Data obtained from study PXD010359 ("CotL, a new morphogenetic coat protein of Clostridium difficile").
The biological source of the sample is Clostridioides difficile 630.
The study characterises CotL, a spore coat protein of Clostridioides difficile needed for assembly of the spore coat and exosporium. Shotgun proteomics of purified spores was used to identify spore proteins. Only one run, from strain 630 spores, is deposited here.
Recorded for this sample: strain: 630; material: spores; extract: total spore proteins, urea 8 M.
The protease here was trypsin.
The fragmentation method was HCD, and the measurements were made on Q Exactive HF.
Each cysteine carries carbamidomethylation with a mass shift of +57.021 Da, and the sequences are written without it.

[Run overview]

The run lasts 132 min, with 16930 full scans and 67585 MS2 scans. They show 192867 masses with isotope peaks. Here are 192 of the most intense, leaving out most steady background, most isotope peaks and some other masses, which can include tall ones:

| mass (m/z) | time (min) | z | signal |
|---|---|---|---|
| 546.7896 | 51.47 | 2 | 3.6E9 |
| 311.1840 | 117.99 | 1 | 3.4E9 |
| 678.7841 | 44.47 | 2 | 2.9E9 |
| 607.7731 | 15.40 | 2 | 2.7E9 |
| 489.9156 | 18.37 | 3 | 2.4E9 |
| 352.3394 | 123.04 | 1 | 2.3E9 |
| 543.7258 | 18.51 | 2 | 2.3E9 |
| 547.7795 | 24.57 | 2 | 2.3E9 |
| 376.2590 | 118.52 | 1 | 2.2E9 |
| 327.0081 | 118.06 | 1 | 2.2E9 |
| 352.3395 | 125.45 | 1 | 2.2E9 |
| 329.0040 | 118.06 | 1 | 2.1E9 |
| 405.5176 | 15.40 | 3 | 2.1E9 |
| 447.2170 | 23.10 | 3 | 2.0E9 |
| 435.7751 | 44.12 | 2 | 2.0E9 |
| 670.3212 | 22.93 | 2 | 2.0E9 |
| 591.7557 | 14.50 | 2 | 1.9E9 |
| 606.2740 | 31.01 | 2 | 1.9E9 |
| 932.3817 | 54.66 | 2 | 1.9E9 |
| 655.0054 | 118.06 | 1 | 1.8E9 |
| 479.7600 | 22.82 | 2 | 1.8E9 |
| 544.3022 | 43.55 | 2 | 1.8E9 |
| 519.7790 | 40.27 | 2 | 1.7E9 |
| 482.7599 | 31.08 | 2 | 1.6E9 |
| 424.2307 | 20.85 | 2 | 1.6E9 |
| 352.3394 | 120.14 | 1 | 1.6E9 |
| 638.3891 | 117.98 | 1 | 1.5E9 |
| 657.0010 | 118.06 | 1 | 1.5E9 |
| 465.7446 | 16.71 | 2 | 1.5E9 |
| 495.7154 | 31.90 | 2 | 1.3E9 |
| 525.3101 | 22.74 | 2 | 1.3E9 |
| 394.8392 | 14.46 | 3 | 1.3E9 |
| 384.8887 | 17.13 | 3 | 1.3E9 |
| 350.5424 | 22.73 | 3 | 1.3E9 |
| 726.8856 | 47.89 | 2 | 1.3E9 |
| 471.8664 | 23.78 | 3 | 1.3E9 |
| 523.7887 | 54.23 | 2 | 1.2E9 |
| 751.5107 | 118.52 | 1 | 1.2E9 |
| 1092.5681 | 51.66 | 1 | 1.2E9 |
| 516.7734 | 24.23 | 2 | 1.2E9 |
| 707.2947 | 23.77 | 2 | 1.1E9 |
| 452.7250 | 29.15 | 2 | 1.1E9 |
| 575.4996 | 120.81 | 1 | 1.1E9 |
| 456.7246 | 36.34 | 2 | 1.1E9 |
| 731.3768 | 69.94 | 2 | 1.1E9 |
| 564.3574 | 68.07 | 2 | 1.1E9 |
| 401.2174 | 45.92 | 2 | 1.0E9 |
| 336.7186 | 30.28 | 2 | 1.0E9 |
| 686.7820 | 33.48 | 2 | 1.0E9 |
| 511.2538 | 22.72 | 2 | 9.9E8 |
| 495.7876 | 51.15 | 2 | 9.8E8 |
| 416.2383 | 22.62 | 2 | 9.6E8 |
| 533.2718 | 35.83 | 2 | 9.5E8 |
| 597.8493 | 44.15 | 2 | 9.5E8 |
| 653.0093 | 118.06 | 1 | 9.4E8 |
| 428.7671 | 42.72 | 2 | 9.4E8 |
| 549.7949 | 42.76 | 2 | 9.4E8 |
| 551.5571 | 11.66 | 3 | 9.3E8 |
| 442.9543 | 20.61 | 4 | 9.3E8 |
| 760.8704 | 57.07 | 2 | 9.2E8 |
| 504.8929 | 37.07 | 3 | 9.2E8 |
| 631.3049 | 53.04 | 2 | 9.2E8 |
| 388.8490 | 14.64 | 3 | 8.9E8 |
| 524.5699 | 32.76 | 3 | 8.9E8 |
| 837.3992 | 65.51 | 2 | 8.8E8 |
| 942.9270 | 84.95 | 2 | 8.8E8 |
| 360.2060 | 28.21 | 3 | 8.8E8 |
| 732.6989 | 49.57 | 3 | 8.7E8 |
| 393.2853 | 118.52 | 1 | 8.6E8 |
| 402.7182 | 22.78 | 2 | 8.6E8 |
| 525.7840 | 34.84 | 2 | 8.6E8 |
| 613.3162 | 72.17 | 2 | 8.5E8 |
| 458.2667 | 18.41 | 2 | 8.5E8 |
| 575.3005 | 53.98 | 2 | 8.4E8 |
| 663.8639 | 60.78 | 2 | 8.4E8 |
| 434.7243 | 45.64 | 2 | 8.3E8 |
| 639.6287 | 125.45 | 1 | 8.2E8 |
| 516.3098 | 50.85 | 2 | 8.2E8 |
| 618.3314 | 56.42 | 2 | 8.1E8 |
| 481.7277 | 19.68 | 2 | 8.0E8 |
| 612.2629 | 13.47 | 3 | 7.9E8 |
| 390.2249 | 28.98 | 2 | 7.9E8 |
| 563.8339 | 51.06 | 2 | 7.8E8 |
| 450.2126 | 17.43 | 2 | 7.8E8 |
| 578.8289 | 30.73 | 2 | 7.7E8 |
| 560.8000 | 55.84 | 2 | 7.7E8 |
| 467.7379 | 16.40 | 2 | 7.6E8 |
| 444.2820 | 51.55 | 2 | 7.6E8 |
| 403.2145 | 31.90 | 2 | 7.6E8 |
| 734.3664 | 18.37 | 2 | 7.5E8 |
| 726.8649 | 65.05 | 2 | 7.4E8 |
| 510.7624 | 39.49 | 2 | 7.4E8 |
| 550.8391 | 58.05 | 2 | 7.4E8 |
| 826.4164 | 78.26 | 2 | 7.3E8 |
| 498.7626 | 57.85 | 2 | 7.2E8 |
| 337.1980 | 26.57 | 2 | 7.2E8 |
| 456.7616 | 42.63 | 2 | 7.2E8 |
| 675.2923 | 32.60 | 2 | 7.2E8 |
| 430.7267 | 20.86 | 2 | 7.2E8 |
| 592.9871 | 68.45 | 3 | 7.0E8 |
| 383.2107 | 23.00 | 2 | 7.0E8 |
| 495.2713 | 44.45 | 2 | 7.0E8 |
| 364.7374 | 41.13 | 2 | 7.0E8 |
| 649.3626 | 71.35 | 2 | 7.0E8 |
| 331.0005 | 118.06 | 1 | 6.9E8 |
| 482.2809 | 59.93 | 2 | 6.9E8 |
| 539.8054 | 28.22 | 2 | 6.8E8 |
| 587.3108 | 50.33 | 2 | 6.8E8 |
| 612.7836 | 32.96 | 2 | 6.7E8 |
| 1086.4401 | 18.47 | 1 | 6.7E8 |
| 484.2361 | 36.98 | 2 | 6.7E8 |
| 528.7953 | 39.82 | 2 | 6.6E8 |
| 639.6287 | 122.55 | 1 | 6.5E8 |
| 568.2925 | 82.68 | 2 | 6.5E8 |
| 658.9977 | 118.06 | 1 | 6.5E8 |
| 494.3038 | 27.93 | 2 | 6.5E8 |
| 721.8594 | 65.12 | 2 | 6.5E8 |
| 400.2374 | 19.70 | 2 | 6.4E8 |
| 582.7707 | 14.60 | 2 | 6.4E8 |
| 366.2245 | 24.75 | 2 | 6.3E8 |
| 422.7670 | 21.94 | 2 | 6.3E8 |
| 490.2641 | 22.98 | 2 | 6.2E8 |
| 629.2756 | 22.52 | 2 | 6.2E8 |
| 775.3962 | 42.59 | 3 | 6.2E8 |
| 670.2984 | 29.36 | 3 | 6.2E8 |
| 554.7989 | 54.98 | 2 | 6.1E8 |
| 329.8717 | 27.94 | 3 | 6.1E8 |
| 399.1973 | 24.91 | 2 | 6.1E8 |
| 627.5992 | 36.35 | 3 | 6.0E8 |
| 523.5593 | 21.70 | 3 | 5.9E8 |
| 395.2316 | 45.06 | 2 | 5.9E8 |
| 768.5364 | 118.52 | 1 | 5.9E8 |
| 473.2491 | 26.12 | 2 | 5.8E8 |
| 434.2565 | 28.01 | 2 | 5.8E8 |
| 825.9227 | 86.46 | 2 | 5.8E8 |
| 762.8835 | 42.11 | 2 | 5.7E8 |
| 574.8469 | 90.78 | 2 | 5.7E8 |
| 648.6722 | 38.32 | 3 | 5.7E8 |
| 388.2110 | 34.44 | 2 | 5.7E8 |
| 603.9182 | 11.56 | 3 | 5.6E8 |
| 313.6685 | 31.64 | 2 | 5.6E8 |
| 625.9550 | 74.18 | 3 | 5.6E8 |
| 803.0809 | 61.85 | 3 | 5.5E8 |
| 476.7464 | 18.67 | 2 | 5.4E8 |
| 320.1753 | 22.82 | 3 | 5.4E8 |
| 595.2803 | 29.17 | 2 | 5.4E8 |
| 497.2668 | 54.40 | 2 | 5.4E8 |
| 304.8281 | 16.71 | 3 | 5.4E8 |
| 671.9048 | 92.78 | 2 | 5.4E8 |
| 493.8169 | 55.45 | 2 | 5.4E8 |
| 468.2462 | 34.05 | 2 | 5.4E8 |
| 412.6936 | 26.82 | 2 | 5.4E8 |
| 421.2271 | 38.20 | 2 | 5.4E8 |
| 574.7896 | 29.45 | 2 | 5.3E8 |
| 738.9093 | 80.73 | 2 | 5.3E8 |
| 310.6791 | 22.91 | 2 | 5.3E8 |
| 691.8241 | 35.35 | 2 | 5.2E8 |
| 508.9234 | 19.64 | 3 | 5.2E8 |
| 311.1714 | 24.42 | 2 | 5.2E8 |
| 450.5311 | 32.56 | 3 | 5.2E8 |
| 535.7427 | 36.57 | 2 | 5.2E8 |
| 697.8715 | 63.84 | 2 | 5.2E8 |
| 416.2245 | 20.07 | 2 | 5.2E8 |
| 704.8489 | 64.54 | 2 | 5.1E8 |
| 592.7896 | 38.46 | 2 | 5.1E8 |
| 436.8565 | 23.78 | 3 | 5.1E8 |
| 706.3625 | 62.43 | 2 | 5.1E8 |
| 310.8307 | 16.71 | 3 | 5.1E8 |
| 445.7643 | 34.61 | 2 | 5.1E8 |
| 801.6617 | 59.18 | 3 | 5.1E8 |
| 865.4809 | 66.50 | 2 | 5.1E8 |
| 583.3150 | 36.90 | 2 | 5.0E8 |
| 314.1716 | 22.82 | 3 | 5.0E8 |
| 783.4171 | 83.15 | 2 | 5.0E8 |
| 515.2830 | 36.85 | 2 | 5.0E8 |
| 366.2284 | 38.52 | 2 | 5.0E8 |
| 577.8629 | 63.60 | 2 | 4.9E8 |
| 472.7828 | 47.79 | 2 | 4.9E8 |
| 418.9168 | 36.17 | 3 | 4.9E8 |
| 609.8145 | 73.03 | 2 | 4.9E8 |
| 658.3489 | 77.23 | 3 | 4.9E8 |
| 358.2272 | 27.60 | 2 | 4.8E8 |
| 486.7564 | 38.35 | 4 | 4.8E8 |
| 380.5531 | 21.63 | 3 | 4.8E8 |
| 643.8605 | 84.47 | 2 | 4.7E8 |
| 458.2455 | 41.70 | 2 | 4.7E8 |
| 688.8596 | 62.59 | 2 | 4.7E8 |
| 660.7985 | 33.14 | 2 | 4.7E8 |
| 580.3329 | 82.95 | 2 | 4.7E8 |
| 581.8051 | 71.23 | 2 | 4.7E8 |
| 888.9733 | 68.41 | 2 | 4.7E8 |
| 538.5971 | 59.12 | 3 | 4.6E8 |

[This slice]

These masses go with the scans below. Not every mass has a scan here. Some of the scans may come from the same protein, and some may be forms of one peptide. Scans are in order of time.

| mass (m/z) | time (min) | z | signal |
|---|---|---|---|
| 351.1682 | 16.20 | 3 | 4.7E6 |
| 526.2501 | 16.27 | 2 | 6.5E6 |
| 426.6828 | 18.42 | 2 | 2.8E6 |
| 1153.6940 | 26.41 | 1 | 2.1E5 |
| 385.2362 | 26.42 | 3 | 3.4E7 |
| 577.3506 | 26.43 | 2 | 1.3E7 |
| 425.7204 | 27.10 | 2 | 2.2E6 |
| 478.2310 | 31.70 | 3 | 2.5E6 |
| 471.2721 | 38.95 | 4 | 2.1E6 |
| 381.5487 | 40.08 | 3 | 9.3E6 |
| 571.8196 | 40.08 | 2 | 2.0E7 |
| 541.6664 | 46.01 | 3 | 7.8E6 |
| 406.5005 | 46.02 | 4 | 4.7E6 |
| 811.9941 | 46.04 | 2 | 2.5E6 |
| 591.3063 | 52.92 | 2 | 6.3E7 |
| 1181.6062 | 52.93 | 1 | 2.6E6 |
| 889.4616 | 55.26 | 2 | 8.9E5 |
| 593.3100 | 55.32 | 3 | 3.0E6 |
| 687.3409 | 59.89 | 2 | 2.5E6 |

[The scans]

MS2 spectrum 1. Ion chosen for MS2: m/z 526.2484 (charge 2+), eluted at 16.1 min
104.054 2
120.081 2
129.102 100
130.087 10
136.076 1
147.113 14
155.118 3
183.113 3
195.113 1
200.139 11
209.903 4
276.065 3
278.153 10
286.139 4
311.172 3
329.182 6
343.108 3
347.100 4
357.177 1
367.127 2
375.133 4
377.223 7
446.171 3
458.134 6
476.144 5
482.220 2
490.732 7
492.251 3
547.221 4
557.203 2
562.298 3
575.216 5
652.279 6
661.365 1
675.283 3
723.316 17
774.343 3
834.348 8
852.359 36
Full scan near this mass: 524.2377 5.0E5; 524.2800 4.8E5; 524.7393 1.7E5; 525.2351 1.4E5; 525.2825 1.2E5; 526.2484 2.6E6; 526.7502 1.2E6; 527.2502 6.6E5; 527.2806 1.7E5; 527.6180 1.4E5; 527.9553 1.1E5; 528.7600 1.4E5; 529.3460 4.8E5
Leading candidate: AKEACDVMK
Chance of being right: 99%
Matched peaks:
104.054 2 Imm-M
120.081 2 unassigned
129.102 100 y1-H2O
130.087 10 y1-NH3
136.076 1 unassigned
147.113 14 y1
155.118 3 unassigned
183.113 3 b2-NH3
195.113 1 unassigned
200.139 11 b2
209.903 4 unassigned
276.065 3 internal CD
278.153 10 y2
286.139 4 unassigned
311.172 3 b3-H2O
329.182 6 b3
343.108 3 unassigned
347.100 4 internal ACD
357.177 1 unassigned
367.127 2 unassigned
375.133 4 internal CDV
377.223 7 y3
446.171 3 internal ACDV
458.134 6 unassigned
476.144 5 internal EACD
482.220 2 y8-NH3++
490.732 7 y8++
492.251 3 y4
547.221 4 unassigned
557.203 2 unassigned
562.298 3 unassigned
575.216 5 unassigned
652.279 6 y5
661.365 1 unassigned
675.283 3 b6
723.316 17 y6
774.343 3 b7
834.348 8 y7-H2O
852.359 36 y7

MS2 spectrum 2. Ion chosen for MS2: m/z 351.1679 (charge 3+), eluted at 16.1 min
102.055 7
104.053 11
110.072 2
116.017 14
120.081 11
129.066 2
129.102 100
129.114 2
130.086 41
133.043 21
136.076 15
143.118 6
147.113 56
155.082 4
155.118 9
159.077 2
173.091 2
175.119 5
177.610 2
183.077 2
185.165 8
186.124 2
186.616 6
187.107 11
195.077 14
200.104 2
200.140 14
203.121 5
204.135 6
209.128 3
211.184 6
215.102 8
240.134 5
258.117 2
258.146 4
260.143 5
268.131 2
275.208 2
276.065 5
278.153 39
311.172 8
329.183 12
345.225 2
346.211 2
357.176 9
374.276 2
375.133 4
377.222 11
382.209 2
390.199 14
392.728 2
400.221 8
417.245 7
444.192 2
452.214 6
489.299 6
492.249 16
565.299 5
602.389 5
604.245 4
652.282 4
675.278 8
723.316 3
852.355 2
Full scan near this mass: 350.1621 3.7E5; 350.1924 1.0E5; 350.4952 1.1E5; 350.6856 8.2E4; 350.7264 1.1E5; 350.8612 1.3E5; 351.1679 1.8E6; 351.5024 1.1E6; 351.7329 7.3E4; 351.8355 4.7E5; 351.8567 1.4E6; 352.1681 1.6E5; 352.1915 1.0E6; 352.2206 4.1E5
Same neutral mass as scan 1, in a different charge state and at about the same time. Shared peaks include that scan's b6, y1, y2, y3, y4, y5, y6 and y7.
Leading candidate: AKEACDVMK
Chance of being right: 99%
Matched peaks:
102.055 7 Imm-E
104.053 11 Imm-M
110.072 2 unassigned
116.017 14 unassigned
120.081 11 unassigned
129.066 2 unassigned
129.102 100 y1-H2O
129.114 2 unassigned
130.086 41 y1-NH3
133.043 21 Imm-C(cam)
136.076 15 unassigned
143.118 6 unassigned
147.113 56 y1
155.082 4 unassigned
155.118 9 unassigned
159.077 2 unassigned
173.091 2 unassigned
175.119 5 unassigned
177.610 2 unassigned
183.077 2 unassigned
185.165 8 unassigned
186.124 2 unassigned
186.616 6 unassigned
187.107 11 unassigned
195.077 14 unassigned
200.104 2 unassigned
200.140 14 b2
203.121 5 unassigned
204.135 6 unassigned
209.128 3 unassigned
211.184 6 unassigned
215.102 8 unassigned
240.134 5 unassigned
258.117 2 unassigned
258.146 4 unassigned
260.143 5 y2-H2O
268.131 2 unassigned
275.208 2 unassigned
276.065 5 unassigned
278.153 39 y2
311.172 8 b3-H2O
329.183 12 b3
345.225 2 unassigned
346.211 2 unassigned
357.176 9 unassigned
374.276 2 unassigned
375.133 4 internal CDV
377.222 11 y3
382.209 2 b4-H2O
390.199 14 unassigned
392.728 2 unassigned
400.221 8 b4
417.245 7 unassigned
444.192 2 b8-H2O++
452.214 6 unassigned
489.299 6 unassigned
492.249 16 y4
565.299 5 unassigned
602.389 5 unassigned
604.245 4 unassigned
652.282 4 y5
675.278 8 b6
723.316 3 y6
852.355 2 y7

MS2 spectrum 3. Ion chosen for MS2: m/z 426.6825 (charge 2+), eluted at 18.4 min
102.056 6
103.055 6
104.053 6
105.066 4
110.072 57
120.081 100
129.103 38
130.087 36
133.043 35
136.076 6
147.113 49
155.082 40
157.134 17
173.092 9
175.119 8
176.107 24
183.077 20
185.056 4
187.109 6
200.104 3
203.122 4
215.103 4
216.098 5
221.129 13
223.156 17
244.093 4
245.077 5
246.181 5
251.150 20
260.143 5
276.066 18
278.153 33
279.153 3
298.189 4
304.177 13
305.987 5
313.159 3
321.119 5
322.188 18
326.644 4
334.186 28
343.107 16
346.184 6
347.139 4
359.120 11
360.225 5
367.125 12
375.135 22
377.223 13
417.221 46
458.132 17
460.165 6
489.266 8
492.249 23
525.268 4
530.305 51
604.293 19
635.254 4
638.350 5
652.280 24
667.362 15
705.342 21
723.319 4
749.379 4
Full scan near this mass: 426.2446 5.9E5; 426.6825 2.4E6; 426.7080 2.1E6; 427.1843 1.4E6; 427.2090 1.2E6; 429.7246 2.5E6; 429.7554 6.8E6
Compared with scan 2, the neutral mass is about 199.13 Da lighter. Shared peaks include that scan's y1, y2, y3, y4, y5 and y6.
Leading candidate: EACDVMK
Chance of being right: 99%
Matched peaks:
102.056 6 a1
103.055 6 unassigned
104.053 6 Imm-M
105.066 4 unassigned
110.072 57 unassigned
120.081 100 unassigned
129.103 38 y1-H2O
130.087 36 y1-NH3
133.043 35 Imm-C(cam)
136.076 6 unassigned
147.113 49 y1
155.082 40 unassigned
157.134 17 unassigned
173.092 9 a2
175.119 8 unassigned
176.107 24 unassigned
183.077 20 b2-H2O
185.056 4 unassigned
187.109 6 unassigned
200.104 3 unassigned
203.122 4 unassigned
215.103 4 unassigned
216.098 5 unassigned
221.129 13 unassigned
223.156 17 unassigned
244.093 4 unassigned
245.077 5 unassigned
246.181 5 unassigned
251.150 20 unassigned
260.143 5 y2-H2O
276.066 18 unassigned
278.153 33 y2
279.153 3 unassigned
298.189 4 unassigned
304.177 13 unassigned
305.987 5 unassigned
313.159 3 unassigned
321.119 5 unassigned
322.188 18 unassigned
326.644 4 y5++
334.186 28 unassigned
343.107 16 b3-H2O
346.184 6 unassigned
347.139 4 unassigned
359.120 11 unassigned
360.225 5 unassigned
367.125 12 unassigned
375.135 22 internal CDV
377.223 13 y3
417.221 46 unassigned
458.132 17 b4-H2O
460.165 6 unassigned
489.266 8 unassigned
492.249 23 y4
525.268 4 unassigned
530.305 51 unassigned
604.293 19 unassigned
635.254 4 y5-NH3
638.350 5 unassigned
652.280 24 y5
667.362 15 unassigned
705.342 21 unassigned
723.319 4 y6
749.379 4 unassigned

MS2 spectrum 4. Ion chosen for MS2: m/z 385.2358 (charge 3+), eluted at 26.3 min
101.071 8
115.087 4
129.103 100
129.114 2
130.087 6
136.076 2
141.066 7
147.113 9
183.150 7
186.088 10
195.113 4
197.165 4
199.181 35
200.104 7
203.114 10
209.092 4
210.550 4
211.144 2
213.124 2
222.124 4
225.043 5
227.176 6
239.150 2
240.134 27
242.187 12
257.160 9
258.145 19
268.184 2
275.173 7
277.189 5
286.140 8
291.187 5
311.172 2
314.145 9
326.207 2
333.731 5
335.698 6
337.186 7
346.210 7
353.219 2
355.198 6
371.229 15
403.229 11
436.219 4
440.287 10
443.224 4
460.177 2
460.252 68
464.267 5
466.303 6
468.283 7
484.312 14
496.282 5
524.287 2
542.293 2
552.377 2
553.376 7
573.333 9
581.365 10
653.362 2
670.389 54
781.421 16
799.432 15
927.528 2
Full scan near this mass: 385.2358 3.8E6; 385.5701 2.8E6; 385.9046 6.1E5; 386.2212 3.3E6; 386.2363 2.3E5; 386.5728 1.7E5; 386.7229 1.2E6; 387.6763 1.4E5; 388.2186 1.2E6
Leading candidate: IIKEPLGGAQK
Chance of being right: 99%
Matched peaks:
101.071 8 Imm-Q
115.087 4 unassigned
129.103 100 y1-H2O
129.114 2 unassigned
130.087 6 y1-NH3
136.076 2 unassigned
141.066 7 unassigned
147.113 9 y1
183.150 7 internal PL-CO
186.088 10 internal GGA
195.113 4 unassigned
197.165 4 unassigned
199.181 35 a2
200.104 7 internal AQ
203.114 10 unassigned
209.092 4 unassigned
210.550 4 unassigned
211.144 2 internal PL
213.124 2 unassigned
222.124 4 unassigned
225.043 5 unassigned
227.176 6 b2
239.150 2 unassigned
240.134 27 unassigned
242.187 12 internal IK
257.160 9 y2-H2O
258.145 19 y2-NH3
268.184 2 unassigned
275.173 7 y2
277.189 5 unassigned
286.140 8 unassigned
291.187 5 b5++
311.172 2 unassigned
314.145 9 internal GGAQ
326.207 2 unassigned
333.731 5 unassigned
335.698 6 y7++
337.186 7 internal KEP-H2O
346.210 7 y3
353.219 2 internal IKE-H2O
355.198 6 internal KEP
371.229 15 internal IKE
403.229 11 y4
436.219 4 unassigned
440.287 10 unassigned
443.224 4 y5-NH3
460.177 2 unassigned
460.252 68 y5
464.267 5 y9++
466.303 6 b4-H2O
468.283 7 internal IKEP
484.312 14 b4
496.282 5 unassigned
524.287 2 internal PLGGAQ
542.293 2 unassigned
552.377 2 unassigned
553.376 7 a5
573.333 9 y6
581.365 10 b5
653.362 2 y7-NH3
670.389 54 y7
781.421 16 y8-H2O
799.432 15 y8
927.528 2 y9

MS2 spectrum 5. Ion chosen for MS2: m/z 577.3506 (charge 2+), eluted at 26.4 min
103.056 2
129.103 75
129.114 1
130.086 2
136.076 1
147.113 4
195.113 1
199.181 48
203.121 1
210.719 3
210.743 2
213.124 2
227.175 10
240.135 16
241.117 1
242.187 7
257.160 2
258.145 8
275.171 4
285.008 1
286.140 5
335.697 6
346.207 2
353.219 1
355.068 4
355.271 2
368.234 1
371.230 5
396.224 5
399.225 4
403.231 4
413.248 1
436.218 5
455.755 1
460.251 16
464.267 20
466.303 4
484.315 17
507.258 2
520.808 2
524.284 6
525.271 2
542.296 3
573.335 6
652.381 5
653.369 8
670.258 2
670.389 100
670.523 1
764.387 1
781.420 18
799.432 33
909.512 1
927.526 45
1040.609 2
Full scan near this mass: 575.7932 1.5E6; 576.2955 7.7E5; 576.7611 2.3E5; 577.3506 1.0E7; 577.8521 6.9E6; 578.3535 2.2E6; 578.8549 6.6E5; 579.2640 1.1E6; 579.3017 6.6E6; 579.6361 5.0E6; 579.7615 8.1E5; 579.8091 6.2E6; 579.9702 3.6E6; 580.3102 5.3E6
The same neutral mass as scan 4, at another charge and at about the same time. The peaks in common include that scan's y4, y5, y6, y7, y7++, y8, y9 and y9++.
Leading candidate: IIKEPLGGAQK
Chance of being right: 99%
Matched peaks:
103.056 2 unassigned
129.103 75 y1-H2O
129.114 1 unassigned
130.086 2 y1-NH3
136.076 1 unassigned
147.113 4 y1
195.113 1 unassigned
199.181 48 a2
203.121 1 unassigned
210.719 3 unassigned
210.743 2 unassigned
213.124 2 unassigned
227.175 10 b2
240.135 16 unassigned
241.117 1 unassigned
242.187 7 internal IK
257.160 2 y2-H2O
258.145 8 y2-NH3
275.171 4 y2
285.008 1 unassigned
286.140 5 unassigned
335.697 6 y7++
346.207 2 y3
353.219 1 internal IKE-H2O
355.068 4 unassigned
355.271 2 b3
368.234 1 unassigned
371.230 5 internal IKE
396.224 5 internal PLGGA
399.225 4 unassigned
403.231 4 y4
413.248 1 unassigned
436.218 5 unassigned
455.755 1 y9-NH3++
460.251 16 y5
464.267 20 y9++
466.303 4 b4-H2O
484.315 17 b4
507.258 2 unassigned
520.808 2 y10++
524.284 6 internal PLGGAQ
525.271 2 unassigned
542.296 3 unassigned
573.335 6 y6
652.381 5 unassigned
653.369 8 unassigned
670.258 2 unassigned
670.389 100 y7
670.523 1 unassigned
764.387 1 unassigned
781.420 18 y8-H2O
799.432 33 y8
909.512 1 y9-H2O
927.526 45 y9
1040.609 2 y10

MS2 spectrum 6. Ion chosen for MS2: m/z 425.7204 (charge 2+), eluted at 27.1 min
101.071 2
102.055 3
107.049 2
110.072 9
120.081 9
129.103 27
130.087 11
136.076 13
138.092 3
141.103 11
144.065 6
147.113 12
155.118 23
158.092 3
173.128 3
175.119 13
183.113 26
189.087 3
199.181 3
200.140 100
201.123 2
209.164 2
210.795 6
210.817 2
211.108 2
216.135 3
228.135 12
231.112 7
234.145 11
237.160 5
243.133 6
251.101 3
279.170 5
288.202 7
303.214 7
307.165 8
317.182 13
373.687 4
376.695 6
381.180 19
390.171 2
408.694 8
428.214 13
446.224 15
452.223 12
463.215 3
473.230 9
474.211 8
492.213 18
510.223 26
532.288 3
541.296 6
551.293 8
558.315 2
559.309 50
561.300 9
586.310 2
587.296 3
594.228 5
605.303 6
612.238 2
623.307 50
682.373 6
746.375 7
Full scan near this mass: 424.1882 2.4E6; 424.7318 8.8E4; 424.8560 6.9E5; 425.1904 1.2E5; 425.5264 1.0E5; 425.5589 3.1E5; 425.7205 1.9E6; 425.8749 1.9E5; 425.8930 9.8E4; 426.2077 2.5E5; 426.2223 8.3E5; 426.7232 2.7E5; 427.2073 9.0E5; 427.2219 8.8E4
Leading candidate: NLLEM[Oxidation]SK
Chance of being right: 99%
Matched peaks:
101.071 2 unassigned
102.055 3 Imm-E
107.049 2 unassigned
110.072 9 unassigned
120.081 9 unassigned
129.103 27 y1-H2O
130.087 11 y1-NH3
136.076 13 unassigned
138.092 3 unassigned
141.103 11 unassigned
144.065 6 unassigned
147.113 12 y1
155.118 23 unassigned
158.092 3 unassigned
173.128 3 unassigned
175.119 13 unassigned
183.113 26 unassigned
189.087 3 unassigned
199.181 3 unassigned
200.140 100 a2
201.123 2 unassigned
209.164 2 unassigned
210.795 6 unassigned
210.817 2 unassigned
211.108 2 b2-NH3
216.135 3 y2-H2O
228.135 12 b2
231.112 7 unassigned
234.145 11 y2
237.160 5 unassigned
243.133 6 unassigned
251.101 3 unassigned
279.170 5 unassigned
288.202 7 unassigned
303.214 7 unassigned
307.165 8 unassigned
317.182 13 y3-CH4SO
373.687 4 unassigned
376.695 6 unassigned
381.180 19 y3
390.171 2 internal LEM[Oxidation]
408.694 8 unassigned
428.214 13 unassigned
446.224 15 y4-CH4SO
452.223 12 unassigned
463.215 3 unassigned
473.230 9 unassigned
474.211 8 unassigned
492.213 18 y4-H2O
510.223 26 y4
532.288 3 unassigned
541.296 6 unassigned
551.293 8 unassigned
558.315 2 unassigned
559.309 50 y5-CH4SO
561.300 9 unassigned
586.310 2 unassigned
587.296 3 unassigned
594.228 5 unassigned
605.303 6 unassigned
612.238 2 unassigned
623.307 50 y5
682.373 6 unassigned
746.375 7 unassigned

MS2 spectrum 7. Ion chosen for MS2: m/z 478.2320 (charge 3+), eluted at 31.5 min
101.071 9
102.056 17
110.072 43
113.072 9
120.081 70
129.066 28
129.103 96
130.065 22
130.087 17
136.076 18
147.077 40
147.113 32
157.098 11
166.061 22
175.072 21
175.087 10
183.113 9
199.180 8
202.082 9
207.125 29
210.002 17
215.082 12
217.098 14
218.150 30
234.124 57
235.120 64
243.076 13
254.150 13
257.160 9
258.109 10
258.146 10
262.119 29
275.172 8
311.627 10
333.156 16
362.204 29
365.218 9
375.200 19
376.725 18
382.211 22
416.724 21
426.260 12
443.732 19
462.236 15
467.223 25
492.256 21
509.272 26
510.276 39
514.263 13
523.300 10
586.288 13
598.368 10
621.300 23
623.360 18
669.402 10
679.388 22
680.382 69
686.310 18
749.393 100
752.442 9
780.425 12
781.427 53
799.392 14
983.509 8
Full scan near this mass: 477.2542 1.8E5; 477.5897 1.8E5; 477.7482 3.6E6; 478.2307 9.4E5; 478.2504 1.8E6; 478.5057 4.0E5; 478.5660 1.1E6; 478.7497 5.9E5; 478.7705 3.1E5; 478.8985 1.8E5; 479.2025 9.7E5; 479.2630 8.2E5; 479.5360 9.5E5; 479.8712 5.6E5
Leading candidate: NFGMPHPEGYRK
Chance of being right: 99%
Matched peaks:
101.071 9 unassigned
102.056 17 Imm-E
110.072 43 Imm-H
113.072 9 unassigned
120.081 70 Imm-F
129.066 28 unassigned
129.103 96 y1-H2O
130.065 22 unassigned
130.087 17 y1-NH3
136.076 18 Imm-Y
147.077 40 unassigned
147.113 32 y1
157.098 11 unassigned
166.061 22 unassigned
175.072 21 unassigned
175.087 10 unassigned
183.113 9 unassigned
199.180 8 unassigned
202.082 9 unassigned
207.125 29 unassigned
210.002 17 unassigned
215.082 12 unassigned
217.098 14 unassigned
218.150 30 unassigned
234.124 57 a2
235.120 64 unassigned
243.076 13 unassigned
254.150 13 unassigned
257.160 9 unassigned
258.109 10 unassigned
258.146 10 unassigned
262.119 29 b2
275.172 8 unassigned
311.627 10 unassigned
333.156 16 unassigned
362.204 29 unassigned
365.218 9 unassigned
375.200 19 y6++
376.725 18 unassigned
382.211 22 unassigned
416.724 21 unassigned
426.260 12 unassigned
443.732 19 y7++
462.236 15 unassigned
467.223 25 unassigned
492.256 21 y8++
509.272 26 unassigned
510.276 39 unassigned
514.263 13 unassigned
523.300 10 y4
586.288 13 y10++
598.368 10 unassigned
621.300 23 unassigned
623.360 18 unassigned
669.402 10 unassigned
679.388 22 unassigned
680.382 69 unassigned
686.310 18 unassigned
749.393 100 y6
752.442 9 unassigned
780.425 12 unassigned
781.427 53 unassigned
799.392 14 unassigned
983.509 8 y8

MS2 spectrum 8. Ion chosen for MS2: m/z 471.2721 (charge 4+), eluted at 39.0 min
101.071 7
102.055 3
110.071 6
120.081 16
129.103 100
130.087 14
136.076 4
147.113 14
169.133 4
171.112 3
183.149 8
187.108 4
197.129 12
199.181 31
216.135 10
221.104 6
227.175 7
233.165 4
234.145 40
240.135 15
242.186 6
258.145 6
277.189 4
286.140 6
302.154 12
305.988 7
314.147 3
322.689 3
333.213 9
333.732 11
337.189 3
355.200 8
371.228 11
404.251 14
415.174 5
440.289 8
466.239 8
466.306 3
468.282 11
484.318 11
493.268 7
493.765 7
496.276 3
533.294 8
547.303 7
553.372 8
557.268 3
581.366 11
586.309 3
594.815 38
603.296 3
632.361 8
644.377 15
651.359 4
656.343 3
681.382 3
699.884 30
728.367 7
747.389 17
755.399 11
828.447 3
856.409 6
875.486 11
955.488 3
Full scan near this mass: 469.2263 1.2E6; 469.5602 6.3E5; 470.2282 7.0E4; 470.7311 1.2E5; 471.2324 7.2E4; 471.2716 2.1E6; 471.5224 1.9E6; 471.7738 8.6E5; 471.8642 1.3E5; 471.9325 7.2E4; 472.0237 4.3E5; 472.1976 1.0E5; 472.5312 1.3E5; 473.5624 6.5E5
Relative to scan 5, the neutral mass is about 728.37 Da heavier. Recurring here: that scan's b2, b4 and y1. Shifted by that mass, divided by the ion's charge: scan 5's y7++ to 699.884 (y14++ here), y9++ to 828.447 (y16++ here).
Leading candidate: IIKEPLGGAQKDVEAVSK
Chance of being right: 99%
Matched peaks:
101.071 7 Imm-Q
102.055 3 Imm-E
110.071 6 unassigned
120.081 16 unassigned
129.103 100 y1-H2O
130.087 14 y1-NH3
136.076 4 unassigned
147.113 14 y1
169.133 4 b3-H2O++
171.112 3 internal LG
183.149 8 unassigned
187.108 4 internal VS
197.129 12 unassigned
199.181 31 a2
216.135 10 y2-H2O
221.104 6 unassigned
227.175 7 b2
233.165 4 unassigned
234.145 40 y2
240.135 15 unassigned
242.186 6 internal IK
258.145 6 y5-H2O++
277.189 4 unassigned
286.140 6 unassigned
302.154 12 unassigned
305.988 7 unassigned
314.147 3 internal GGAQ
322.689 3 unassigned
333.213 9 y3
333.732 11 unassigned
337.189 3 internal KEP-H2O
355.200 8 internal KEP
371.228 11 internal IKE
404.251 14 y4
415.174 5 unassigned
440.289 8 unassigned
466.239 8 unassigned
466.306 3 b4-H2O
468.282 11 internal IKEP
484.318 11 b4
493.268 7 y9-H2O++
493.765 7 y9-NH3++
496.276 3 unassigned
533.294 8 y5
547.303 7 unassigned
553.372 8 a5
557.268 3 unassigned
581.366 11 b5
586.309 3 unassigned
594.815 38 y12++
603.296 3 unassigned
632.361 8 y6
644.377 15 unassigned
651.359 4 y13++
656.343 3 unassigned
681.382 3 unassigned
699.884 30 y14++
728.367 7 unassigned
747.389 17 y7
755.399 11 y15-H2O++
828.447 3 y16++
856.409 6 unassigned
875.486 11 y8
955.488 3 unassigned

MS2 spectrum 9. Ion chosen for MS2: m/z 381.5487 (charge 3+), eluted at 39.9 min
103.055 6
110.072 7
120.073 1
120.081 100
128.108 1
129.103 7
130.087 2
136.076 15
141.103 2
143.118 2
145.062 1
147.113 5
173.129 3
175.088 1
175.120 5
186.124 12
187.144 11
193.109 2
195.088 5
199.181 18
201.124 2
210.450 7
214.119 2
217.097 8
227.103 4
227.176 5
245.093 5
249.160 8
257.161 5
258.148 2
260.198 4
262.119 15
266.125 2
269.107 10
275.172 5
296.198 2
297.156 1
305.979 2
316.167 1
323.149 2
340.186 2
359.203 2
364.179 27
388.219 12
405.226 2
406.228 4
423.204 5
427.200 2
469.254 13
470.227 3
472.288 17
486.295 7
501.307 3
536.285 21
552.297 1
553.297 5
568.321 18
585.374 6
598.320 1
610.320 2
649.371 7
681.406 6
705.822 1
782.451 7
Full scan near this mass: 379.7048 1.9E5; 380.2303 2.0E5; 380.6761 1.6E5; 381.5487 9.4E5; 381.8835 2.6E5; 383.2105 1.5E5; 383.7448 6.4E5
Leading candidate: FNVTIVGHQK
Chance of being right: 99%
Matched peaks:
103.055 6 unassigned
110.072 7 Imm-H
120.073 1 unassigned
120.081 100 Imm-F
128.108 1 unassigned
129.103 7 y1-H2O
130.087 2 y1-NH3
136.076 15 unassigned
141.103 2 unassigned
143.118 2 unassigned
145.062 1 unassigned
147.113 5 y1
173.129 3 unassigned
175.088 1 unassigned
175.120 5 unassigned
186.124 12 unassigned
187.144 11 unassigned
193.109 2 unassigned
195.088 5 unassigned
199.181 18 unassigned
201.124 2 unassigned
210.450 7 unassigned
214.119 2 unassigned
217.097 8 unassigned
227.103 4 unassigned
227.176 5 unassigned
245.093 5 b2-NH3
249.160 8 unassigned
257.161 5 y2-H2O
258.148 2 y2-NH3
260.198 4 unassigned
262.119 15 b2
266.125 2 unassigned
269.107 10 unassigned
275.172 5 y2
296.198 2 unassigned
297.156 1 unassigned
305.979 2 unassigned
316.167 1 unassigned
323.149 2 internal GHQ
340.186 2 unassigned
359.203 2 unassigned
364.179 27 unassigned
388.219 12 unassigned
405.226 2 unassigned
406.228 4 unassigned
423.204 5 unassigned
427.200 2 unassigned
469.254 13 y4
470.227 3 unassigned
472.288 17 unassigned
486.295 7 unassigned
501.307 3 unassigned
536.285 21 unassigned
552.297 1 unassigned
553.297 5 unassigned
568.321 18 y5
585.374 6 unassigned
598.320 1 unassigned
610.320 2 unassigned
649.371 7 unassigned
681.406 6 y6
705.822 1 unassigned
782.451 7 y7

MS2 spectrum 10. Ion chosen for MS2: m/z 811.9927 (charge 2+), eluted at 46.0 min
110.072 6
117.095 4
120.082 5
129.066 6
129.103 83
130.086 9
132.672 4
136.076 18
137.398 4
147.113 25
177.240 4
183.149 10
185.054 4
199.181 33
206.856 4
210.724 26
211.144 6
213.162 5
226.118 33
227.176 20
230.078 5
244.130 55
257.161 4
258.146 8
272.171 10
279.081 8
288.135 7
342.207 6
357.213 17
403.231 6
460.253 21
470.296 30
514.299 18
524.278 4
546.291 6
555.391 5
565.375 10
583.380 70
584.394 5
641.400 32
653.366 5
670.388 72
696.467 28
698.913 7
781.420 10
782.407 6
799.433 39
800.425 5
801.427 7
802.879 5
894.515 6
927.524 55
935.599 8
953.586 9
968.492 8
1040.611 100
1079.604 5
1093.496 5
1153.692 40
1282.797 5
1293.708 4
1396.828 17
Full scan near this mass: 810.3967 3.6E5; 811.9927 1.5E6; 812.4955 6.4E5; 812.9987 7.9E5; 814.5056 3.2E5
Against scan 5, this peptide measures about 469.28 Da heavier. Recurring here: scan 5's b2, y1, y4, y5, y7, y8, y9 and y10. Moved by the same mass, divided by the ion's charge: scan 5's y9++ to 698.913 (y13++ here).
Leading candidate: IIDKIIKEPLGGAQK
Chance of being right: 99%
Matched peaks:
110.072 6 unassigned
117.095 4 unassigned
120.082 5 unassigned
129.066 6 internal GA
129.103 83 y1-H2O
130.086 9 y1-NH3
132.672 4 unassigned
136.076 18 unassigned
137.398 4 unassigned
147.113 25 y1
177.240 4 unassigned
183.149 10 internal PL-CO
185.054 4 unassigned
199.181 33 a2
206.856 4 unassigned
210.724 26 unassigned
211.144 6 internal PL
213.162 5 unassigned
226.118 33 unassigned
227.176 20 b2
230.078 5 unassigned
244.130 55 internal DK
257.161 4 y2-H2O
258.146 8 y2-NH3
272.171 10 unassigned
279.081 8 unassigned
288.135 7 unassigned
342.207 6 b3
357.213 17 internal IDK
403.231 6 y4
460.253 21 y5
470.296 30 b4
514.299 18 unassigned
524.278 4 unassigned
546.291 6 unassigned
555.391 5 a5
565.375 10 b5-H2O
583.380 70 b5
584.394 5 unassigned
641.400 32 y12++
653.366 5 y7-NH3
670.388 72 y7
696.467 28 b6
698.913 7 y13++
781.420 10 y8-H2O
782.407 6 y8-NH3
799.433 39 y8
800.425 5 unassigned
801.427 7 unassigned
802.879 5 unassigned
894.515 6 unassigned
927.524 55 y9
935.599 8 b8-H2O
953.586 9 unassigned
968.492 8 unassigned
1040.611 100 y10
1079.604 5 unassigned
1093.496 5 unassigned
1153.692 40 y11
1282.797 5 unassigned
1293.708 4 unassigned
1396.828 17 y13

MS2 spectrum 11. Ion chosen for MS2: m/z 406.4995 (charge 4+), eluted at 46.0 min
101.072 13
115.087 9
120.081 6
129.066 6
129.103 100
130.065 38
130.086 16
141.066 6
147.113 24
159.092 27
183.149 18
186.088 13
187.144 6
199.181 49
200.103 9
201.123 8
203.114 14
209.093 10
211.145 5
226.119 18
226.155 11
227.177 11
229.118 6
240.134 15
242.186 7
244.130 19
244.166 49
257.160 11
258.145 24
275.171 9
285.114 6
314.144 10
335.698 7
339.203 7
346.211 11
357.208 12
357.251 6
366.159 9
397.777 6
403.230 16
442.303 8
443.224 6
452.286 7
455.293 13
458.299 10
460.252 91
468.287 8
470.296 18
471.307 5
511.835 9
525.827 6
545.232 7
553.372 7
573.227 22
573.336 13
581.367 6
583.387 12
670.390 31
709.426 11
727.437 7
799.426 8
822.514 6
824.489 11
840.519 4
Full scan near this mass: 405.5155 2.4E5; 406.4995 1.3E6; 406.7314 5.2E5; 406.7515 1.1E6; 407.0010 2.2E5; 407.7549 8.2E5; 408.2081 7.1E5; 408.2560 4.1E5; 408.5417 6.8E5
Same neutral mass as scan 10, in a different charge state and at about the same time. Recurring here: scan 10's b2, b4, b5, y1, y4, y5, y7 and y8.
Leading candidate: IIDKIIKEPLGGAQK
Chance of being right: 99%
Matched peaks:
101.072 13 Imm-Q
115.087 9 unassigned
120.081 6 unassigned
129.066 6 unassigned
129.103 100 y1-H2O
130.065 38 unassigned
130.086 16 y1-NH3
141.066 6 unassigned
147.113 24 y1
159.092 27 unassigned
183.149 18 unassigned
186.088 13 internal GGA
187.144 6 unassigned
199.181 49 a2
200.103 9 unassigned
201.123 8 unassigned
203.114 14 unassigned
209.093 10 unassigned
211.145 5 unassigned
226.119 18 unassigned
226.155 11 unassigned
227.177 11 b2
229.118 6 unassigned
240.134 15 unassigned
242.186 7 unassigned
244.130 19 unassigned
244.166 49 unassigned
257.160 11 y2-H2O
258.145 24 y2-NH3
275.171 9 y2
285.114 6 unassigned
314.144 10 internal GGAQ
335.698 7 y7++
339.203 7 unassigned
346.211 11 y3
357.208 12 unassigned
357.251 6 unassigned
366.159 9 unassigned
397.777 6 unassigned
403.230 16 y4
442.303 8 a4
443.224 6 y5-NH3
452.286 7 b4-H2O
455.293 13 unassigned
458.299 10 unassigned
460.252 91 y5
468.287 8 unassigned
470.296 18 b4
471.307 5 unassigned
511.835 9 unassigned
525.827 6 b9++
545.232 7 unassigned
553.372 7 unassigned
573.227 22 unassigned
573.336 13 y6
581.367 6 unassigned
583.387 12 b5
670.390 31 y7
709.426 11 unassigned
727.437 7 unassigned
799.426 8 y8
822.514 6 unassigned
824.489 11 unassigned
840.519 4 unassigned

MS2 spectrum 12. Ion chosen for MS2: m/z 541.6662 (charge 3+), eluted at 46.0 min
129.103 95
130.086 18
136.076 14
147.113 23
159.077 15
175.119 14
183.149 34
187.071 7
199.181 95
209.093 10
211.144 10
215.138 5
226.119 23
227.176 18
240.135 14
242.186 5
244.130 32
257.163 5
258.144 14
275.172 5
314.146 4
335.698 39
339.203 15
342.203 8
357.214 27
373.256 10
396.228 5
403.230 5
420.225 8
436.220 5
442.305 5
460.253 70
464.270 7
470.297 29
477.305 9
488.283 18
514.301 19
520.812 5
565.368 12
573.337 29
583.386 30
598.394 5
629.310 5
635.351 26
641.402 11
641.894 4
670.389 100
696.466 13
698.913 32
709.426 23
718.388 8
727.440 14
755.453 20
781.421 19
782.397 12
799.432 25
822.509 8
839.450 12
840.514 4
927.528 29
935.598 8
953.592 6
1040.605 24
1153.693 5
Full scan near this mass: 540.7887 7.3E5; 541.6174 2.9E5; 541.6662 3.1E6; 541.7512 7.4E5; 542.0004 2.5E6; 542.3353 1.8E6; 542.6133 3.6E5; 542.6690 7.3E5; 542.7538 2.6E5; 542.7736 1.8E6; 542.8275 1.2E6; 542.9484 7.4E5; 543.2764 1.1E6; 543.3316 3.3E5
Same neutral mass as scan 10, at another charge and at about the same time. Shared peaks include that scan's y5, y7, y8, y9, y10, y11, y12++ and y13++.
Leading candidate: IIDKIIKEPLGGAQK
Chance of being right: 99%
Matched peaks:
129.103 95 y1-H2O
130.086 18 y1-NH3
136.076 14 unassigned
147.113 23 y1
159.077 15 unassigned
175.119 14 unassigned
183.149 34 internal PL-CO
187.071 7 unassigned
199.181 95 a2
209.093 10 unassigned
211.144 10 internal PL
215.138 5 unassigned
226.119 23 unassigned
227.176 18 b2
240.135 14 unassigned
242.186 5 internal KI
244.130 32 internal DK
257.163 5 y2-H2O
258.144 14 y2-NH3
275.172 5 y2
314.146 4 internal GGAQ
335.698 39 y7++
339.203 15 unassigned
342.203 8 b3
357.214 27 internal IDK
373.256 10 unassigned
396.228 5 internal PLGGA
403.230 5 y4
420.225 8 unassigned
436.220 5 unassigned
442.305 5 a4
460.253 70 y5
464.270 7 y9++
470.297 29 b4
477.305 9 b8++
488.283 18 unassigned
514.301 19 unassigned
520.812 5 y10++
565.368 12 b5-H2O
573.337 29 y6
583.386 30 b5
598.394 5 unassigned
629.310 5 unassigned
635.351 26 unassigned
641.402 11 y12++
641.894 4 unassigned
670.389 100 y7
696.466 13 b6
698.913 32 y13++
709.426 23 unassigned
718.388 8 unassigned
727.440 14 unassigned
755.453 20 y14++
781.421 19 y8-H2O
782.397 12 unassigned
799.432 25 y8
822.509 8 unassigned
839.450 12 unassigned
840.514 4 unassigned
927.528 29 y9
935.598 8 b8-H2O
953.592 6 unassigned
1040.605 24 y10
1153.693 5 y11

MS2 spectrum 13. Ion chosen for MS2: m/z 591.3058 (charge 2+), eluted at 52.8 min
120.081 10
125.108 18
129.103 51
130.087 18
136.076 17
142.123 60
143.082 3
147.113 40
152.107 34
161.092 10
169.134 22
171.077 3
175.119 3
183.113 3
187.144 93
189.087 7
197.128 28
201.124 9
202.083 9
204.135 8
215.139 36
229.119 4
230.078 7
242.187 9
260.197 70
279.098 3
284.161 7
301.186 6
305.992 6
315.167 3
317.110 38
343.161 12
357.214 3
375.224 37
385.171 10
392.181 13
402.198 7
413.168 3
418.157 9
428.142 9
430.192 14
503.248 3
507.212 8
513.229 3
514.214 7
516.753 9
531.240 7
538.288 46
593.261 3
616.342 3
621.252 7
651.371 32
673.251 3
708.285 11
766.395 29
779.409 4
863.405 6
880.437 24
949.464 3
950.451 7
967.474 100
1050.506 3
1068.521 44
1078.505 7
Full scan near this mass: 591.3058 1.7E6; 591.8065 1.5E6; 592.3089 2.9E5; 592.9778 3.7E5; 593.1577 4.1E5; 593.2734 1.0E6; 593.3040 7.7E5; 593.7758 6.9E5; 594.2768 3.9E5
Leading candidate: LTSNDLYDLK
Chance of being right: 99%
Matched peaks:
120.081 10 unassigned
125.108 18 unassigned
129.103 51 y1-H2O
130.087 18 y1-NH3
136.076 17 Imm-Y
142.123 60 unassigned
143.082 3 unassigned
147.113 40 y1
152.107 34 unassigned
161.092 10 internal TS-CO
169.134 22 unassigned
171.077 3 internal TS-H2O
175.119 3 unassigned
183.113 3 unassigned
187.144 93 a2
189.087 7 internal TS
197.128 28 b2-H2O
201.124 9 internal DL-CO
202.083 9 internal SN
204.135 8 unassigned
215.139 36 b2
229.119 4 internal DL
230.078 7 internal ND
242.187 9 y2-H2O
260.197 70 y2
279.098 3 internal YD
284.161 7 b3-H2O
301.186 6 unassigned
305.992 6 unassigned
315.167 3 unassigned
317.110 38 internal SND
343.161 12 internal NDL
357.214 3 y3-H2O
375.224 37 y3
385.171 10 unassigned
392.181 13 internal DLY
402.198 7 unassigned
413.168 3 unassigned
418.157 9 internal TSND
428.142 9 unassigned
430.192 14 internal SNDL
503.248 3 a5
507.212 8 internal DLYD
513.229 3 b5-H2O
514.214 7 b5-NH3
516.753 9 unassigned
531.240 7 b5
538.288 46 y4
593.261 3 unassigned
616.342 3 unassigned
621.252 7 unassigned
651.371 32 y5
673.251 3 unassigned
708.285 11 unassigned
766.395 29 y6
779.409 4 unassigned
863.405 6 unassigned
880.437 24 y7
949.464 3 y8-H2O
950.451 7 y8-NH3
967.474 100 y8
1050.506 3 y9-H2O
1068.521 44 y9
1078.505 7 unassigned

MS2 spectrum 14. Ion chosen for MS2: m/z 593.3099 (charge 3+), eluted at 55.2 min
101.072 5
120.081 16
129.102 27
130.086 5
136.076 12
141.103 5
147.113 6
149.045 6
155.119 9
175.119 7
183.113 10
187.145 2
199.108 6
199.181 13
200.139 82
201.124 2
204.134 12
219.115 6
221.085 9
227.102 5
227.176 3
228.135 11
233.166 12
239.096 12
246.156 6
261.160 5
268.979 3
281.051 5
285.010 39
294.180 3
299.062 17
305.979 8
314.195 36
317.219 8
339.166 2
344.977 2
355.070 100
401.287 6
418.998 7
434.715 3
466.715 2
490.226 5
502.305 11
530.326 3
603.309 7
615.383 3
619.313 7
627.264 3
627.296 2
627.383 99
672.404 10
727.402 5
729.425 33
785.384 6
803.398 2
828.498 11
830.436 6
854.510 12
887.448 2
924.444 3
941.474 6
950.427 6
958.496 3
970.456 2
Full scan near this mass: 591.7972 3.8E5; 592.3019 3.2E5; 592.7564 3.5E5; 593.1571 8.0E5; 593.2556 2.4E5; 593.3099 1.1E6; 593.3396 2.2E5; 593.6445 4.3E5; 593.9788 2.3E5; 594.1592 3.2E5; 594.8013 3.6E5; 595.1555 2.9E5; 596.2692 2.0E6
Leading candidate: LFKDDPSM[Oxidation]VGGIGQIGK
Chance of being right: 99%
Matched peaks:
101.072 5 Imm-Q
120.081 16 Imm-F
129.102 27 y1-H2O
130.086 5 y1-NH3
136.076 12 unassigned
141.103 5 unassigned
147.113 6 y1
149.045 6 unassigned
155.119 9 unassigned
175.119 7 unassigned
183.113 10 unassigned
187.145 2 unassigned
199.108 6 unassigned
199.181 13 unassigned
200.139 82 unassigned
201.124 2 unassigned
204.134 12 y2
219.115 6 unassigned
221.085 9 unassigned
227.102 5 unassigned
227.176 3 unassigned
228.135 11 internal GGI
233.166 12 a2
239.096 12 unassigned
246.156 6 unassigned
261.160 5 b2
268.979 3 unassigned
281.051 5 unassigned
285.010 39 unassigned
294.180 3 unassigned
299.062 17 unassigned
305.979 8 unassigned
314.195 36 unassigned
317.219 8 y3
339.166 2 unassigned
344.977 2 unassigned
355.070 100 unassigned
401.287 6 unassigned
418.998 7 unassigned
434.715 3 unassigned
466.715 2 b8-H2O++
490.226 5 unassigned
502.305 11 y5
530.326 3 unassigned
603.309 7 unassigned
615.383 3 y6
619.313 7 b5
627.264 3 unassigned
627.296 2 unassigned
627.383 99 unassigned
672.404 10 y7
727.402 5 unassigned
729.425 33 y8
785.384 6 b7-H2O
803.398 2 b7
828.498 11 y9
830.436 6 unassigned
854.510 12 unassigned
887.448 2 unassigned
924.444 3 unassigned
941.474 6 unassigned
950.427 6 b8
958.496 3 y10-NH3
970.456 2 unassigned

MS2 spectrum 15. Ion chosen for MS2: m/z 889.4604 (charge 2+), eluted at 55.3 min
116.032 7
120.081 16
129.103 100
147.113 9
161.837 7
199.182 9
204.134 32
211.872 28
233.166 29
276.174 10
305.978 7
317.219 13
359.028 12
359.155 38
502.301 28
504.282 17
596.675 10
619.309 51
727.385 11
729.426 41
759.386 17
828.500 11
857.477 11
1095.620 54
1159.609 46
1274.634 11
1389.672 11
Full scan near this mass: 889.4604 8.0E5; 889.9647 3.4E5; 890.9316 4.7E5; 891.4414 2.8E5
The same neutral mass as scan 14, at another charge and at about the same time. Recurring here: scan 14's b5, y1, y2, y3, y5, y8 and y9.
Leading candidate: LFKDDPSM[Oxidation]VGGIGQIGK
Chance of being right: 99%
Matched peaks:
116.032 7 unassigned
120.081 16 Imm-F
129.103 100 y1-H2O
147.113 9 y1
161.837 7 unassigned
199.182 9 unassigned
204.134 32 y2
211.872 28 unassigned
233.166 29 a2
276.174 10 unassigned
305.978 7 unassigned
317.219 13 y3
359.028 12 unassigned
359.155 38 internal KDD
502.301 28 y5
504.282 17 b4
596.675 10 unassigned
619.309 51 b5
727.385 11 y15-CH4SO++
729.426 41 y8
759.386 17 y15++
828.500 11 y9
857.477 11 unassigned
1095.620 54 y12-CH4SO
1159.609 46 y12
1274.634 11 y13
1389.672 11 y14

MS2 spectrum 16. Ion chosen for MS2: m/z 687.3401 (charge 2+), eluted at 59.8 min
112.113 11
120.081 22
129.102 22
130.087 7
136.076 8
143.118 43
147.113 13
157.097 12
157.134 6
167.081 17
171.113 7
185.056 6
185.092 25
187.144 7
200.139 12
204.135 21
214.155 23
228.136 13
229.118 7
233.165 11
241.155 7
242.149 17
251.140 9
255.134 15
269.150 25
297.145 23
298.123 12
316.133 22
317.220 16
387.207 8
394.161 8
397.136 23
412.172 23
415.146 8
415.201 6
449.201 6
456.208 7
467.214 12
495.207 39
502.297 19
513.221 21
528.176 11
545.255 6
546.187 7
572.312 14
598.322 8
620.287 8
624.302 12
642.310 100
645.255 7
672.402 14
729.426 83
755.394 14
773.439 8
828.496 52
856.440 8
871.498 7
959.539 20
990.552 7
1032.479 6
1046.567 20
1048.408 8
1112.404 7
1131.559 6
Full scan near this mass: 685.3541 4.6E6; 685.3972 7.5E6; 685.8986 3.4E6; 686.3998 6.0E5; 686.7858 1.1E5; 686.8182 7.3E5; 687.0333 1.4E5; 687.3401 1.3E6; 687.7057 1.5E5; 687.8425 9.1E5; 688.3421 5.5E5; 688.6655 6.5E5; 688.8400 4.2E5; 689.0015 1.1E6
Compared with scan 15, the neutral mass is about 404.24 Da lighter. Recurring here: that scan's y1, y2, y3, y5, y8 and y9.
Leading candidate: DDPSMVGGIGQIGK
Chance of being right: 99%
Matched peaks:
112.113 11 unassigned
120.081 22 unassigned
129.102 22 y1-H2O
130.087 7 y1-NH3
136.076 8 unassigned
143.118 43 unassigned
147.113 13 y1
157.097 12 unassigned
157.134 6 unassigned
167.081 17 unassigned
171.113 7 unassigned
185.056 6 unassigned
185.092 25 unassigned
187.144 7 unassigned
200.139 12 unassigned
204.135 21 y2
214.155 23 unassigned
228.136 13 internal GGI
229.118 7 unassigned
233.165 11 unassigned
241.155 7 unassigned
242.149 17 unassigned
251.140 9 unassigned
255.134 15 unassigned
269.150 25 unassigned
297.145 23 unassigned
298.123 12 internal PSM-H2O
316.133 22 internal PSM
317.220 16 y3
387.207 8 unassigned
394.161 8 unassigned
397.136 23 b4-H2O
412.172 23 unassigned
415.146 8 b4
415.201 6 internal PSMV
449.201 6 unassigned
456.208 7 unassigned
467.214 12 unassigned
495.207 39 unassigned
502.297 19 y5
513.221 21 unassigned
528.176 11 b5-H2O
545.255 6 unassigned
546.187 7 b5
572.312 14 y12++
598.322 8 unassigned
620.287 8 unassigned
624.302 12 unassigned
642.310 100 unassigned
645.255 7 b6
672.402 14 y7
729.426 83 y8
755.394 14 unassigned
773.439 8 unassigned
828.496 52 y9
856.440 8 unassigned
871.498 7 unassigned
959.539 20 y10
990.552 7 unassigned
1032.479 6 unassigned
1046.567 20 y11
1048.408 8 unassigned
1112.404 7 unassigned
1131.559 6 unassigned

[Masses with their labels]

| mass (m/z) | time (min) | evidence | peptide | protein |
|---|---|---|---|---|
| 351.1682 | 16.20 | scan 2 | AKEACDVMK | accA |
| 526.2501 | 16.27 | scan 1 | AKEACDVMK | accA |
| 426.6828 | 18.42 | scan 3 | EACDVMK | accA |
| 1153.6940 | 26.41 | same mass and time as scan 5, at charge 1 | IIKEPLGGAQK | accA |
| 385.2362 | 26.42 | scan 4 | IIKEPLGGAQK | accA |
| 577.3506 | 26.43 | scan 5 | IIKEPLGGAQK | accA |
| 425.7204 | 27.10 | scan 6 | NLLEM[Oxidation]SK | accA |
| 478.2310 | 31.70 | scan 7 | NFGMPHPEGYRK | accA |
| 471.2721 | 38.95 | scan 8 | IIKEPLGGAQKDVEAVSK | accA |
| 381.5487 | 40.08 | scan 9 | FNVTIVGHQK | accA |
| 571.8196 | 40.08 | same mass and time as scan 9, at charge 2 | FNVTIVGHQK | accA |
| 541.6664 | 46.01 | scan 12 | IIDKIIKEPLGGAQK | accA |
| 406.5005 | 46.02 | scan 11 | IIDKIIKEPLGGAQK | accA |
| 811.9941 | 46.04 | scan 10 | IIDKIIKEPLGGAQK | accA |
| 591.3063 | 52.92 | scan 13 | LTSNDLYDLK | accA |
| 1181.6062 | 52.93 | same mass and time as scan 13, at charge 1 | LTSNDLYDLK | accA |
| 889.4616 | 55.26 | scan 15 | LFKDDPSM[Oxidation]VGGIGQIGK | accA |
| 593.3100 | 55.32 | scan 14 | LFKDDPSM[Oxidation]VGGIGQIGK | accA |
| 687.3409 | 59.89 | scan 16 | DDPSMVGGIGQIGK | accA |

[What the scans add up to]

- Scans 1, 2, 3, 4, 5, 6, 7, 8, 9, 10, 11, 12, 13, 14, 15 and 16: 11 peptides of Acetyl-coenzyme A carboxylase carboxyl transferase subunit alpha (accA, Q187P7). These scans cover residues 88-114, 125-136, 178-184 and 238-278 of its 314 residues.